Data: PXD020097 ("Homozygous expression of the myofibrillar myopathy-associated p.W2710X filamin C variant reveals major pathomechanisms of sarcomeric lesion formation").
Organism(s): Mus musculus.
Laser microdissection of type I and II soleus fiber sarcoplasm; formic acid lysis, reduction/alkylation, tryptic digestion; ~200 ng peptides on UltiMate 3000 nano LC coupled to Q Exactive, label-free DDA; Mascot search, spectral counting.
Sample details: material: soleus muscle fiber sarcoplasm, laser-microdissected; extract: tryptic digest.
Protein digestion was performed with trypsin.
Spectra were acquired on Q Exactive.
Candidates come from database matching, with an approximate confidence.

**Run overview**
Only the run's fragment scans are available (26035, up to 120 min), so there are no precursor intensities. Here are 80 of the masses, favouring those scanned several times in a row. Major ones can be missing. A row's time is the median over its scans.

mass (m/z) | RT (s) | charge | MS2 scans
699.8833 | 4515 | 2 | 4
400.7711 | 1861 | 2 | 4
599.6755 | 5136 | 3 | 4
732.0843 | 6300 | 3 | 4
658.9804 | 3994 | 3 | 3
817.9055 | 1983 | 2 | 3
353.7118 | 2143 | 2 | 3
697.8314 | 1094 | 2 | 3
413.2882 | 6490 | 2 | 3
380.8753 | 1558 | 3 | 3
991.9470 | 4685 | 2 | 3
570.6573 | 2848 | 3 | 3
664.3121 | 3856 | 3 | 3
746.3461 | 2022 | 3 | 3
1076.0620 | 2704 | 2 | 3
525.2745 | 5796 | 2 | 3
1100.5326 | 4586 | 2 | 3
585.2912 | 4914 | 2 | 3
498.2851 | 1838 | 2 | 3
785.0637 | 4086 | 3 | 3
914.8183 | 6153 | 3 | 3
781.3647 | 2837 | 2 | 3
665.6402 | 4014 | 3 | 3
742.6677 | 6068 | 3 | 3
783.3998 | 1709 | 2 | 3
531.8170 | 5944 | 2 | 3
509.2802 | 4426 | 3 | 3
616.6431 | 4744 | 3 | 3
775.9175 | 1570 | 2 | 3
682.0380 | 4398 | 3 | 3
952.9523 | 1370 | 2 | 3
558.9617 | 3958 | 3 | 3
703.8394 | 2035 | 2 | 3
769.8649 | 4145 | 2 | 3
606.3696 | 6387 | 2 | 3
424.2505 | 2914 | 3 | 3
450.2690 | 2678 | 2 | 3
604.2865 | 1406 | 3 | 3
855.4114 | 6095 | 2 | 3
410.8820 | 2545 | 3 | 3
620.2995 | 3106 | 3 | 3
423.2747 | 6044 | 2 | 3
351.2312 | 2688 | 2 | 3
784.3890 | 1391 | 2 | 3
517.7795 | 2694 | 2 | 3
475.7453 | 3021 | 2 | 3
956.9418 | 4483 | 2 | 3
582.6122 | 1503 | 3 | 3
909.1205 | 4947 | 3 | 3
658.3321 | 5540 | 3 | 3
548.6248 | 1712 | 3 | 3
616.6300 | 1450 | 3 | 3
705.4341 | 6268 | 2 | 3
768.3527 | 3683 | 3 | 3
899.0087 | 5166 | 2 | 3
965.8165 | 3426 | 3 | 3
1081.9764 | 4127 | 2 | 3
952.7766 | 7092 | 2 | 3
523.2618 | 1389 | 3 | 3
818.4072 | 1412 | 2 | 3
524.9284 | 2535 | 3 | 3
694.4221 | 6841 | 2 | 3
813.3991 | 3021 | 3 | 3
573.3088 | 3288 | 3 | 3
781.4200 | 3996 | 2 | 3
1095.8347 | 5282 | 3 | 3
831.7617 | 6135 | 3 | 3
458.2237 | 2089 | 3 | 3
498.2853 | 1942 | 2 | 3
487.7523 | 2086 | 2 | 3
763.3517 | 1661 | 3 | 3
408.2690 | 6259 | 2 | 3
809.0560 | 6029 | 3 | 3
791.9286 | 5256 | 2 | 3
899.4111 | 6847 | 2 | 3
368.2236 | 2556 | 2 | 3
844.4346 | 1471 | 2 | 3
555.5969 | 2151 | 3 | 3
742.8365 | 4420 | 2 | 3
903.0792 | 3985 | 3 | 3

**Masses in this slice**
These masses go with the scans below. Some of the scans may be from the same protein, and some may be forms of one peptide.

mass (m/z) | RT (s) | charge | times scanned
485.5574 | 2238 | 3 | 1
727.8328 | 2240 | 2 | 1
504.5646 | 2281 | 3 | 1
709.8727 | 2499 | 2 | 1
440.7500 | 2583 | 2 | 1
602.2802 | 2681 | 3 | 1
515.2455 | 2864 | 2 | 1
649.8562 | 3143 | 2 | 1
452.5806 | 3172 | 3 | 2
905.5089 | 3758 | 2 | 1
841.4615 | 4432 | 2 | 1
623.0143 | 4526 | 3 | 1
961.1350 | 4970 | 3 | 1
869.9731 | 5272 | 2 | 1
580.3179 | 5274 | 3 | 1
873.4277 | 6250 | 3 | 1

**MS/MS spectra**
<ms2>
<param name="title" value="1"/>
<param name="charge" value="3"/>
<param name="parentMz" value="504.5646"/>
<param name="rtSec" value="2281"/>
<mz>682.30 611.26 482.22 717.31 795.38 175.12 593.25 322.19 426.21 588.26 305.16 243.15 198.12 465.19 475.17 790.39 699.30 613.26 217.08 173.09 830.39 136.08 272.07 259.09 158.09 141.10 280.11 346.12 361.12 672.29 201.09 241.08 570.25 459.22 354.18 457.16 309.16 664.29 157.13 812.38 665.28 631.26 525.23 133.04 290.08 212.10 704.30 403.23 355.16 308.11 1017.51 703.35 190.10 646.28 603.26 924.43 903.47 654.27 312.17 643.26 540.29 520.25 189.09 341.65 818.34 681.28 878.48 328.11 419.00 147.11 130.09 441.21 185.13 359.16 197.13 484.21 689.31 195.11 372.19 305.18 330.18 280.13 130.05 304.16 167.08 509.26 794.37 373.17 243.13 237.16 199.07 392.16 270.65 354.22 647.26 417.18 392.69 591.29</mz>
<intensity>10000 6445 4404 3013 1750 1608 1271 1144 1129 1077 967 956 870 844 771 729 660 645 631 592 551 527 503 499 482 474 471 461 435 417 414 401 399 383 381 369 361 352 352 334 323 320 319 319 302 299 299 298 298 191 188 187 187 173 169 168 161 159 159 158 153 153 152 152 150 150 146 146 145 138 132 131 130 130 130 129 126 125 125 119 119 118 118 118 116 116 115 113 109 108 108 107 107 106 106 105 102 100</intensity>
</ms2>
Matched peaks: 175.12: y1, 322.19: y2, 482.22: y3, 611.26: y4, 682.30: y5, 341.65: y5^2, 795.38: y6, 924.43: y7, 243.15: b2, 330.18: b3, 459.22: b4, 588.26: b5, 717.31: b6, 359.16: b6^2, 830.39: b7, 158.09: y1-NH3, 305.16: y2-NH3, 465.19: y3-NH3, 593.25: y4-H2O, 664.29: y5-H2O, 665.28: y5-NH3, 312.17: b3-H2O, 441.21: b4-H2O, 570.25: b5-H2O, 699.30: b6-H2O, 812.38: b7-H2O, 689.31: a6, 157.13: LA-CO internal, 173.09: AE-CO internal, 185.13: LA internal, 189.09: SE-CO internal, 199.07: SE-H2O internal, 201.09: AE internal, 217.08: SE internal, 241.08: EE-H2O internal, 243.13: EL internal, 259.09: EE internal, 272.07: EC[Carbamidomethyl]-H2O internal, 280.11: C[Carbamidomethyl]F-CO internal, 290.08: EC[Carbamidomethyl] internal, 308.11: C[Carbamidomethyl]F internal, 328.11: SEE-H2O internal, 346.12: SEE internal, 361.12: AEC[Carbamidomethyl] internal, 475.17: SEEE internal, 133.04: immonium C(cam)
Putative IDs:
1. [Carbamidomethyl]-GKSEEELAEC[Carbamidomethyl]FR - medium

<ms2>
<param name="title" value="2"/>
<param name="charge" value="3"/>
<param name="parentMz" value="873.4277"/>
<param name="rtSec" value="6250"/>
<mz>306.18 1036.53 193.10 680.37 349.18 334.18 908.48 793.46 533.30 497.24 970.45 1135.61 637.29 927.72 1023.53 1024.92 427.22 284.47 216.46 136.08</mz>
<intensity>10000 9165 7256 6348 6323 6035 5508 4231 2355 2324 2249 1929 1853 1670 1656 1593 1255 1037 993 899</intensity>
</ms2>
Matched peaks: 349.18: y3, 533.30: y5, 680.37: y6, 793.46: y7, 908.48: y8, 1036.53: y9, 1135.61: y10, 334.18: b2, 497.24: b3, 970.45: b8, 637.29: b5-H2O, 193.10: a1, 306.18: a2, 136.08: immonium Y
Putative IDs:
1. [Carbamidomethyl]-YLYSASIDLNDGNVQDIFALSSR - low

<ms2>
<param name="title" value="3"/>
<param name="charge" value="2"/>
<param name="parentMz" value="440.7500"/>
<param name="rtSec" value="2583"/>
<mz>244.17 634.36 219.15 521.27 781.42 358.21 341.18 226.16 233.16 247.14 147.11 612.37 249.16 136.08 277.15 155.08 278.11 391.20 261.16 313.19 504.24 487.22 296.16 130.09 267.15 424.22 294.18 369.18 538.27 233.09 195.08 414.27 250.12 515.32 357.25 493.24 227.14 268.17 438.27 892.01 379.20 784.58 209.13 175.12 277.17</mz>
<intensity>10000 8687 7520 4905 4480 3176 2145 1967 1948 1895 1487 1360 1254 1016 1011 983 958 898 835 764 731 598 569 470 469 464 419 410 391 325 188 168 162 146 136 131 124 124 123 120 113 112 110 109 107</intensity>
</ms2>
Matched peaks: 147.11: y1, 244.17: y2, 358.21: y3, 521.27: y4, 634.36: y5, 781.42: y6, 247.14: b2, 130.09: y1-NH3, 226.16: y2-H2O, 227.14: y2-NH3, 341.18: y3-NH3, 504.24: y4-NH3, 219.15: a2, 233.16: FI-CO internal, 249.16: IY-CO internal, 250.12: YN-CO internal, 261.16: FI internal, 277.15: IY internal, 278.11: YN internal, 391.20: IYN internal, 424.22: FIY internal, 538.27: FIYN internal, 136.08: immonium Y
Putative IDs:
1. VFIYNPK - high

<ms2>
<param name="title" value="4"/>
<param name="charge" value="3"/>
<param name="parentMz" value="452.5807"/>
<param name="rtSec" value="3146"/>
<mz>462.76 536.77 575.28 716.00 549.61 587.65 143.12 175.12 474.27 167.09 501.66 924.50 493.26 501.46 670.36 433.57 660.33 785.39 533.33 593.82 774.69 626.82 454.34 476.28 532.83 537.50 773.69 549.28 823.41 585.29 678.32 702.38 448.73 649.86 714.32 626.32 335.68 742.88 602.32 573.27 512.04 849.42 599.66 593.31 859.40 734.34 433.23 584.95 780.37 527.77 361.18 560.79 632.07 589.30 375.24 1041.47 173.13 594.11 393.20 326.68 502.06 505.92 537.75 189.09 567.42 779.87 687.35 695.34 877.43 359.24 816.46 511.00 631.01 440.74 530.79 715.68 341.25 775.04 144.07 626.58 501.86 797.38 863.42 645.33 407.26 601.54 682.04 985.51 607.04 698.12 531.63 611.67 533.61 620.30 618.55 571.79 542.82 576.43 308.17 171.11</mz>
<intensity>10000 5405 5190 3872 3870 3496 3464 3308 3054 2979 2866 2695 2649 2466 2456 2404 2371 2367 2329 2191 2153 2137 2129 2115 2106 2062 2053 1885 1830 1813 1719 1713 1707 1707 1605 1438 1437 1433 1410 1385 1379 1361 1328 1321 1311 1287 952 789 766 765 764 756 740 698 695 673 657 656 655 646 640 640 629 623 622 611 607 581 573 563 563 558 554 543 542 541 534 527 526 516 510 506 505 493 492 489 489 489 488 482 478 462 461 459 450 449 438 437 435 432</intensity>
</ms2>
Matched peaks: 175.12: y1, 375.24: y3, 476.28: y4, 670.36: y5, 335.68: y5^2, 785.39: y6, 393.20: y6^2, 985.51: y8, 493.26: y8^2, 536.77: y9^2, 593.31: y10^2, 649.86: y11^2, 433.57: y11^3, 171.11: b2, 326.68: y5-H2O^2, 527.77: y9-H2O^2, 143.12: a2
Putative IDs:
1. GLLSSLDH[Carbamidomethyl]TSIR - fairly high

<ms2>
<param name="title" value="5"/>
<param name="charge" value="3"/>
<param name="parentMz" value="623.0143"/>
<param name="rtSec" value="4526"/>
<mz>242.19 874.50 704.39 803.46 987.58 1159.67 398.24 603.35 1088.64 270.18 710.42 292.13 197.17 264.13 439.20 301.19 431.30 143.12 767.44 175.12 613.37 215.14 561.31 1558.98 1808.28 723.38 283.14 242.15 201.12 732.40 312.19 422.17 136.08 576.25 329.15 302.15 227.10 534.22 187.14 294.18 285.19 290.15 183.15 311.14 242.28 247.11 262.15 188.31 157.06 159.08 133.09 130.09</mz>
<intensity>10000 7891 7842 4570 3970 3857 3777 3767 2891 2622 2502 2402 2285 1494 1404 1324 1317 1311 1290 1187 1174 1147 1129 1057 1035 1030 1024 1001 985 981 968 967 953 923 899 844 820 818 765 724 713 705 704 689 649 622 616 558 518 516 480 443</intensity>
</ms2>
Matched peaks: 803.46: y8, 874.50: y9, 987.58: y10, 1088.64: y11, 1159.67: y12, 270.18: b2, 398.24: b3, 561.31: b4, 130.09: y1-NH3, 613.37: y6-H2O, 242.19: a2, 159.08: TG internal, 187.14: TI-CO internal, 215.14: TI internal, 242.15: IQ internal, 264.13: QY-CO internal, 283.14: YF-CO internal, 292.13: QY internal, 311.14: YF internal, 439.20: QYF internal, 136.08: immonium Y
Putative IDs:
1. [Carbamidomethyl]-VIQYFATIAATGDLAKK - medium

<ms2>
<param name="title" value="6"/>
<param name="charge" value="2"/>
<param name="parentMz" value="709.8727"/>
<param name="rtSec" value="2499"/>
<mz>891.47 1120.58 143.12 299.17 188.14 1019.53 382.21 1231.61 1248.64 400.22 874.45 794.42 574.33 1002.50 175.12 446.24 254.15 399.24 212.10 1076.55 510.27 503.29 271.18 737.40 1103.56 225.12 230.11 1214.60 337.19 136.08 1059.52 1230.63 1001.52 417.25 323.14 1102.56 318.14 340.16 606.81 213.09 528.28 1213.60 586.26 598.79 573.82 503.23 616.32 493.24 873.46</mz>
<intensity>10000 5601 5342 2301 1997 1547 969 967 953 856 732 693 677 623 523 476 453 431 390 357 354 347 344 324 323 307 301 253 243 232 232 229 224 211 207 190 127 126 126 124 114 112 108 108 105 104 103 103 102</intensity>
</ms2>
Matched peaks: 175.12: y1, 503.29: y4, 574.33: y5, 737.40: y6, 794.42: y7, 891.47: y8, 446.24: y8^2, 1019.53: y9, 510.27: y9^2, 1120.58: y10, 1248.64: y11, 299.17: b2, 400.22: b3, 528.28: b4, 873.46: y8-H2O, 874.45: y8-NH3, 1001.52: y9-H2O, 1002.50: y9-NH3, 1102.56: y10-H2O, 1230.63: y11-H2O, 1231.61: y11-NH3, 382.21: b3-H2O, 143.12: a1, 271.18: a2, 212.10: QT-H2O internal, 230.11: QT internal, 318.14: PGY internal, 503.23: PGYAN internal, 136.08: immonium Y
Putative IDs:
1. [Carbamidomethyl]-IQTQPGYANTLR - medium

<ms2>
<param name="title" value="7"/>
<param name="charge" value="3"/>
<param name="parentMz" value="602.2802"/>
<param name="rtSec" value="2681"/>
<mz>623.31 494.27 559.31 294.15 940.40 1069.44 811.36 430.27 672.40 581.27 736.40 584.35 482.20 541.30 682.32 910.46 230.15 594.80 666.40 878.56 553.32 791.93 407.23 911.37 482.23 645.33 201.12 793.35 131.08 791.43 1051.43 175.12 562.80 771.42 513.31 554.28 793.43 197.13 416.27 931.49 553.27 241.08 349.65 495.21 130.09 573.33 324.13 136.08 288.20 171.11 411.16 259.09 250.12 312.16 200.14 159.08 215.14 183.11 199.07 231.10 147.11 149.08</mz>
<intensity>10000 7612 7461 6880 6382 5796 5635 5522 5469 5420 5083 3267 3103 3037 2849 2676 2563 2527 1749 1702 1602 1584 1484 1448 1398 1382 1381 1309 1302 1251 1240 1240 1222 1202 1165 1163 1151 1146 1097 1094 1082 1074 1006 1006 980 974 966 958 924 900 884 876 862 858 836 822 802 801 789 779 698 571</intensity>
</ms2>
Matched peaks: 147.11: y1, 294.15: y2, 407.23: y3, 494.27: y4, 623.31: y5, 312.16: y5^2, 736.40: y6, 159.08: b2, 482.20: b5, 581.27: b6, 682.32: b7, 811.36: b8, 940.40: b9, 1069.44: b10, 130.09: y1-NH3, 230.15: y2-CH4SO, 430.27: y4-CH4SO, 559.31: y5-CH4SO, 672.40: y6-CH4SO, 793.35: b8-H2O, 1051.43: b10-H2O, 131.08: a2, 553.27: a6, 183.11: VT-H2O internal, 201.12: VT internal, 231.10: TE internal, 241.08: EE-H2O internal, 259.09: EE internal, 324.13: GEH internal, 411.16: SGEH internal
Putative IDs:
1. ASGEHVTEEEIESLM[Oxidation]K - high

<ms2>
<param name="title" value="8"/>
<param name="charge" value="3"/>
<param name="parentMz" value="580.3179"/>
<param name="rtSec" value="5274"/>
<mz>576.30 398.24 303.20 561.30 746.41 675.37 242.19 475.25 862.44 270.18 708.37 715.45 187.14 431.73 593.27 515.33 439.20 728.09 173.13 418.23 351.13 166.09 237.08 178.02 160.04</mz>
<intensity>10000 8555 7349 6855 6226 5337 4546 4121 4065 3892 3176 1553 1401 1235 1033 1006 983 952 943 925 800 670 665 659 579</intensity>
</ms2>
Matched peaks: 675.37: y7, 746.41: y8, 270.18: b2, 398.24: b3, 561.30: b4, 708.37: b5, 862.44: b7-H2O, 242.19: a2, 439.20: QYF internal
Putative IDs:
1. [Carbamidomethyl]-VIQYFATIAATGDLAK - low

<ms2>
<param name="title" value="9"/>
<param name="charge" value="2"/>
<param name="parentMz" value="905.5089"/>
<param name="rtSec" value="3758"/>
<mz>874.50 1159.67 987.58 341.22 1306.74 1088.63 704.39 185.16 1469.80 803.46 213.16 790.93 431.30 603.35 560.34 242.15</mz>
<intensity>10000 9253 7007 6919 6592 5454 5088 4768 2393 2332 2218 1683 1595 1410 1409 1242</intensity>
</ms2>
Matched peaks: 803.46: y8, 874.50: y9, 987.58: y10, 1088.63: y11, 1159.67: y12, 1306.74: y13, 1469.80: y14, 213.16: b2, 341.22: b3, 790.93: y15-NH3^2, 185.16: a2, 242.15: IQ internal
Putative IDs:
1. VIQYFATIAATGDLAKK - high

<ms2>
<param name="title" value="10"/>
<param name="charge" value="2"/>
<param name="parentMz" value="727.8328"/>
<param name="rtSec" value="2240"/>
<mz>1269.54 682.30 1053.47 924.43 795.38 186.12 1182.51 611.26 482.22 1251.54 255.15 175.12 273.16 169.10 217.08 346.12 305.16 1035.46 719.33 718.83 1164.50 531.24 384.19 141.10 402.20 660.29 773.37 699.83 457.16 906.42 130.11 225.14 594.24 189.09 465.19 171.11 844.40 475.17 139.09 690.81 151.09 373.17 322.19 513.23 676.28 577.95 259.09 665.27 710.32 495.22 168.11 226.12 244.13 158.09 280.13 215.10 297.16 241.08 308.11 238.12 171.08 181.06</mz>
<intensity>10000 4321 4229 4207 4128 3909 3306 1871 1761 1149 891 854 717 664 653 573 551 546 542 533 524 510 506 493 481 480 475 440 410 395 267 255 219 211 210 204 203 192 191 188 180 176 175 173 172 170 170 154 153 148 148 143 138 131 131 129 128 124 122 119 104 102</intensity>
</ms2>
Matched peaks: 175.12: y1, 322.19: y2, 482.22: y3, 611.26: y4, 682.30: y5, 795.38: y6, 924.43: y7, 1053.47: y8, 1182.51: y9, 1269.54: y10, 186.12: b2, 273.16: b3, 402.20: b4, 531.24: b5, 660.29: b6, 773.37: b7, 844.40: b8, 158.09: y1-NH3, 305.16: y2-NH3, 465.19: y3-NH3, 594.24: y4-NH3, 665.27: y5-NH3, 906.42: y7-H2O, 1035.46: y8-H2O, 1164.50: y9-H2O, 1251.54: y10-H2O, 690.81: y11-NH3^2, 168.11: b2-H2O, 169.10: b2-NH3, 255.15: b3-H2O, 384.19: b4-H2O, 513.23: b5-H2O, 718.83: precursor-H2O^2, 189.09: SE-CO internal, 217.08: SE internal, 241.08: EE-H2O internal, 259.09: EE internal, 308.11: C[Carbamidomethyl]F internal, 346.12: SEE internal, 475.17: SEEE internal, 719.33: precursor-H2O^2 13C
Putative IDs:
1. GKSEEELAEC[Carbamidomethyl]FR - high

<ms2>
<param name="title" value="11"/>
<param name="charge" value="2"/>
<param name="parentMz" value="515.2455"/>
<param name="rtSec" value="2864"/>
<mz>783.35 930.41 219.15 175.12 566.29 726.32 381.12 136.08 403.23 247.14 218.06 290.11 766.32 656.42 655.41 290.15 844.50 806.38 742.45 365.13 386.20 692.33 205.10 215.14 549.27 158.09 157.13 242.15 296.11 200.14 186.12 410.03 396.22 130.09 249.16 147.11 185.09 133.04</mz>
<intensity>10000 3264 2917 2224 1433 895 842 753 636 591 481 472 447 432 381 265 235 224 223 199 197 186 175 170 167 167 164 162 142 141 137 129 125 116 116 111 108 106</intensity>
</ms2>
Matched peaks: 175.12: y1, 290.15: y2, 403.23: y3, 566.29: y4, 726.32: y5, 783.35: y6, 930.41: y7, 247.14: b2, 158.09: y1-NH3, 386.20: y3-NH3, 549.27: y4-NH3, 766.32: y6-NH3, 219.15: a2, 205.10: FG internal, 218.06: GC[Carbamidomethyl] internal, 365.13: FGC[Carbamidomethyl] internal, 381.12: GC[Carbamidomethyl]Y internal, 133.04: immonium C(cam), 136.08: immonium Y
Putative IDs:
1. VFGC[Carbamidomethyl]YLDR - high

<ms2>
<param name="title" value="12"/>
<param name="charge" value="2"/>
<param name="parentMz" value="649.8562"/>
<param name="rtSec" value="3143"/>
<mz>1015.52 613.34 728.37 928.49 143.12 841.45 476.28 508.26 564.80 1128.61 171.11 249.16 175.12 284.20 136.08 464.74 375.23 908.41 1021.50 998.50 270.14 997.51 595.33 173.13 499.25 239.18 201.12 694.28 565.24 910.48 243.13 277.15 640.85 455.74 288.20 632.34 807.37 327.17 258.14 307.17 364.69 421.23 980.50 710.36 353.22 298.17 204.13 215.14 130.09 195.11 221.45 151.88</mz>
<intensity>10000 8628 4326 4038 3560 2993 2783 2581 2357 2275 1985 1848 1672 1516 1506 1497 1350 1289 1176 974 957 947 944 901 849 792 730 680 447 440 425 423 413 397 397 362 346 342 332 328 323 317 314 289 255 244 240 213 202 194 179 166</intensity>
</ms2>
Compared with scan 4, this peptide measures about 57.02 Da lighter. Shared peaks include that scan's b2, y1, y3 and y4. Moved by the same mass, divided by the ion's charge: scan 4's y5 to 613.34, y6 to 728.37, y6^2 to 364.69, y8 to 928.49, y8^2 to 464.74.
Matched peaks: 175.12: y1, 288.20: y2, 375.23: y3, 476.28: y4, 613.34: y5, 728.37: y6, 364.69: y6^2, 841.45: y7, 421.23: y7^2, 928.49: y8, 464.74: y8^2, 1015.52: y9, 508.26: y9^2, 1128.61: y10, 564.80: y10^2, 171.11: b2, 284.20: b3, 595.33: y5-H2O, 710.36: y6-H2O, 910.48: y8-H2O, 455.74: y8-H2O^2, 997.51: y9-H2O, 499.25: y9-H2O^2, 353.22: b4-H2O, 143.12: a2, 640.85: precursor-H2O^2, 173.13: LS-CO internal, 201.12: LS internal
Putative IDs:
1. GLLSSLDHTSIR - high
Probably co-isolated: YILTLENSC[Carbamidomethyl]GK, 2+, precursor 649.33. Ions: 204.13: y2, 277.15: b2, 565.24: y5, 694.28: y6, 807.37: y7, 908.41: y8, 1021.50: y9

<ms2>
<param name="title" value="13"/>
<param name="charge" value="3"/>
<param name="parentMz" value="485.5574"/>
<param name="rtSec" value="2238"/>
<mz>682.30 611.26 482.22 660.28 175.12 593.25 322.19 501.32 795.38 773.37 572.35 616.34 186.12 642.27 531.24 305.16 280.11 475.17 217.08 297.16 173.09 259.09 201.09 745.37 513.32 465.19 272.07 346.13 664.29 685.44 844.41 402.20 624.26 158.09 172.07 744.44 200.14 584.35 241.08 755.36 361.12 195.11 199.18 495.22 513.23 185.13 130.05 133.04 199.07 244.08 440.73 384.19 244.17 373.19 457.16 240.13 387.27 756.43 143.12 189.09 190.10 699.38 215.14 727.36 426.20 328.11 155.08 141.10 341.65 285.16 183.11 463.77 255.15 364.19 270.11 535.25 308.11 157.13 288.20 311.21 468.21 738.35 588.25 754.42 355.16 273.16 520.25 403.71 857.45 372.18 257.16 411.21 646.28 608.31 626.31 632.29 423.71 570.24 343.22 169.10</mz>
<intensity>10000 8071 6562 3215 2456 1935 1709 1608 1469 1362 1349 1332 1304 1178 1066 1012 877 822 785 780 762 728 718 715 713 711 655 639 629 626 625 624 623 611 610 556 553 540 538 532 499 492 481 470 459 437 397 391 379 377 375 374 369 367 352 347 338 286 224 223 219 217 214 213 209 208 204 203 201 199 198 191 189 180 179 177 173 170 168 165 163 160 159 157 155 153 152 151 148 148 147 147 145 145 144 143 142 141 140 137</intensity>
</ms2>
Same neutral mass as scan 10, in a different charge state and at about the same time. The peaks in common include scan 10's b7, b8, y1, y2, y3, y4, y5 and y6.
Matched peaks: 175.12: y1, 322.19: y2, 482.22: y3, 611.26: y4, 682.30: y5, 341.65: y5^2, 795.38: y6, 186.12: b2, 273.16: b3, 402.20: b4, 531.24: b5, 660.28: b6, 773.37: b7, 844.41: b8, 158.09: y1-NH3, 305.16: y2-NH3, 465.19: y3-NH3, 593.25: y4-H2O, 664.29: y5-H2O, 169.10: b2-NH3, 255.15: b3-H2O, 384.19: b4-H2O, 513.23: b5-H2O, 642.27: b6-H2O, 755.36: b7-H2O, 632.29: a6, 745.37: a7, 157.13: LA-CO internal, 173.09: AE-CO internal, 185.13: LA internal, 189.09: SE-CO internal, 199.07: SE-H2O internal, 201.09: AE internal, 217.08: SE internal, 241.08: EE-H2O internal, 259.09: EE internal, 280.11: C[Carbamidomethyl]F-CO internal, 308.11: C[Carbamidomethyl]F internal, 328.11: SEE-H2O internal, 346.13: SEE internal, 361.12: AEC[Carbamidomethyl] internal, 372.18: EEL internal, 475.17: SEEE internal, 133.04: immonium C(cam)
Putative IDs:
1. GKSEEELAEC[Carbamidomethyl]FR - high

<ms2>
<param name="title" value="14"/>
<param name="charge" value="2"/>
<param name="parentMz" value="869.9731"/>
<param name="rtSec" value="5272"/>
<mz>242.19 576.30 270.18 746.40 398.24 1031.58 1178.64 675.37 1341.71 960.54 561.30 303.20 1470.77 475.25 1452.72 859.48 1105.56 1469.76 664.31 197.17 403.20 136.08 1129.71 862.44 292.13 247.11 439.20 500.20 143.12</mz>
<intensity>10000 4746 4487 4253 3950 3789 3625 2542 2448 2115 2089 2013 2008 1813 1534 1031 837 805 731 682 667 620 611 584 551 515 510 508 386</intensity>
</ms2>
Matched peaks: 675.37: y7, 746.40: y8, 960.54: y10, 1031.58: y11, 1178.64: y12, 1341.71: y13, 1469.76: y14, 270.18: b2, 398.24: b3, 561.30: b4, 1452.72: y14-NH3, 862.44: b7-H2O, 242.19: a2, 292.13: QY internal, 439.20: QYF internal, 136.08: immonium Y
Putative IDs:
1. [Carbamidomethyl]-VIQYFATIAATGDLAK - medium

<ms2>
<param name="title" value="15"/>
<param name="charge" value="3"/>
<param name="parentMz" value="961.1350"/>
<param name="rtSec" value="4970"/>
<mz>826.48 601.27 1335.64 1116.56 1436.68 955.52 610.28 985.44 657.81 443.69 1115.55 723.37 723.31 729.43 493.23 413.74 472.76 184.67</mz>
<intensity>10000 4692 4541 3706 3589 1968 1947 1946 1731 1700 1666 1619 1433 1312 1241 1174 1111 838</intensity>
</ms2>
Matched peaks: 729.43: y7, 826.48: y8, 413.74: y8^2, 955.52: y9, 1115.55: y10, 1335.64: y12, 1436.68: y13, 723.31: b7, 443.69: b8^2, 985.44: b9, 493.23: b9^2, 610.28: b11^2, 723.37: b13^2, 601.27: b11-H2O^2, 657.81: b12-H2O^2
Putative IDs:
1. ARHGGEDYVFSLLTGYC[Carbamidomethyl]EPPTGVSLR - fairly high

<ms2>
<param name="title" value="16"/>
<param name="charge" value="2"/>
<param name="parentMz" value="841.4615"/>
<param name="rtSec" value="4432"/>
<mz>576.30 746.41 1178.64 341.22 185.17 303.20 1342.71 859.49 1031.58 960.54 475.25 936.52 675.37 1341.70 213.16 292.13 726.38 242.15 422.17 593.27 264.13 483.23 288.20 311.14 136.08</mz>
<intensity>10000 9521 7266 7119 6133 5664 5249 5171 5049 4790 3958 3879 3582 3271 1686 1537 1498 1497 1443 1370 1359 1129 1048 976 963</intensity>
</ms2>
Relative to scan 9, the neutral mass is about 128.09 Da lighter. Recurring here: that scan's b2 and b3. Shifted by that mass: that scan's y8 to 675.37 (y7 here), y9 to 746.41 (y8 here), y10 to 859.49 (y9 here), y11 to 960.54 (y10 here), y12 to 1031.58 (y11 here).
Matched peaks: 675.37: y7, 746.41: y8, 859.49: y9, 960.54: y10, 1031.58: y11, 1178.64: y12, 1341.70: y13, 213.16: b2, 341.22: b3, 936.52: b8, 726.38: y14-H2O^2, 185.17: a2, 242.15: IQ internal, 264.13: QY-CO internal, 292.13: QY internal, 311.14: YF internal, 136.08: immonium Y, 1342.71: y13 13C
Putative IDs:
1. VIQYFATIAATGDLAK - high

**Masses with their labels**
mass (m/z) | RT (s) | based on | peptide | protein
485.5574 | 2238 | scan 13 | GKSEEELAEC[Carbamidomethyl]FR | Tnnc2
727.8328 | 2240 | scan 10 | GKSEEELAEC[Carbamidomethyl]FR | Tnnc2
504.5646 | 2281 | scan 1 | [Carbamidomethyl]-GKSEEELAEC[Carbamidomethyl]FR (uncertain) | Tnnc2, if the peptide is right
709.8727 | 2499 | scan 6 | [Carbamidomethyl]-IQTQPGYANTLR (uncertain) | Slc25a3, if the peptide is right
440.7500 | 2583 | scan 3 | VFIYNPK | Klhl41
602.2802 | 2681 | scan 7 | ASGEHVTEEEIESLM[Oxidation]K | Tnnc2
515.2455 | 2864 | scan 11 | VFGC[Carbamidomethyl]YLDR | Ndufb1
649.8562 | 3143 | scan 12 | GLLSSLDHTSIR | Cyc1
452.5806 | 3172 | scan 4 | GLLSSLDH[Carbamidomethyl]TSIR | Cyc1
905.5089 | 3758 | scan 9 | VIQYFATIAATGDLAKK | Myh3
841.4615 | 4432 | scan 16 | VIQYFATIAATGDLAK | Myh3
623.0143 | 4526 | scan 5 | [Carbamidomethyl]-VIQYFATIAATGDLAKK (uncertain) | Myh3, if the peptide is right
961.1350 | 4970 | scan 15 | ARHGGEDYVFSLLTGYC[Carbamidomethyl]EPPTGVSLR | Cyc1
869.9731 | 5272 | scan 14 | [Carbamidomethyl]-VIQYFATIAATGDLAK (uncertain) | Myh3, if the peptide is right
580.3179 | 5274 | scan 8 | [Carbamidomethyl]-VIQYFATIAATGDLAK (only a guess) | Myh3, if the peptide is right
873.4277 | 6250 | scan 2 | [Carbamidomethyl]-YLYSASIDLNDGNVQDIFALSSR (only a guess) | Klhl41, if the peptide is right

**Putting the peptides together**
- Scans 4, 12 and 15: 2 peptides of Cytochrome c1, heme protein, mitochondrial (Cyc1, Q9D0M3). These scans cover residues 100-111 and 203-228 of its 325 residues.
- Scans 7, 10 and 13: 2 peptides of Troponin C, skeletal muscle (Tnnc2, P20801). These scans cover residues 90-101 and 122-137 of its 160 residues. Scan 1 may belong here too.
- Scans 9 and 16: 2 peptides of Myosin-3 (Myh3, P13541). These scans cover residues 192-208 of its 1940 residues. Scans 5, 8 and 14 may belong here too.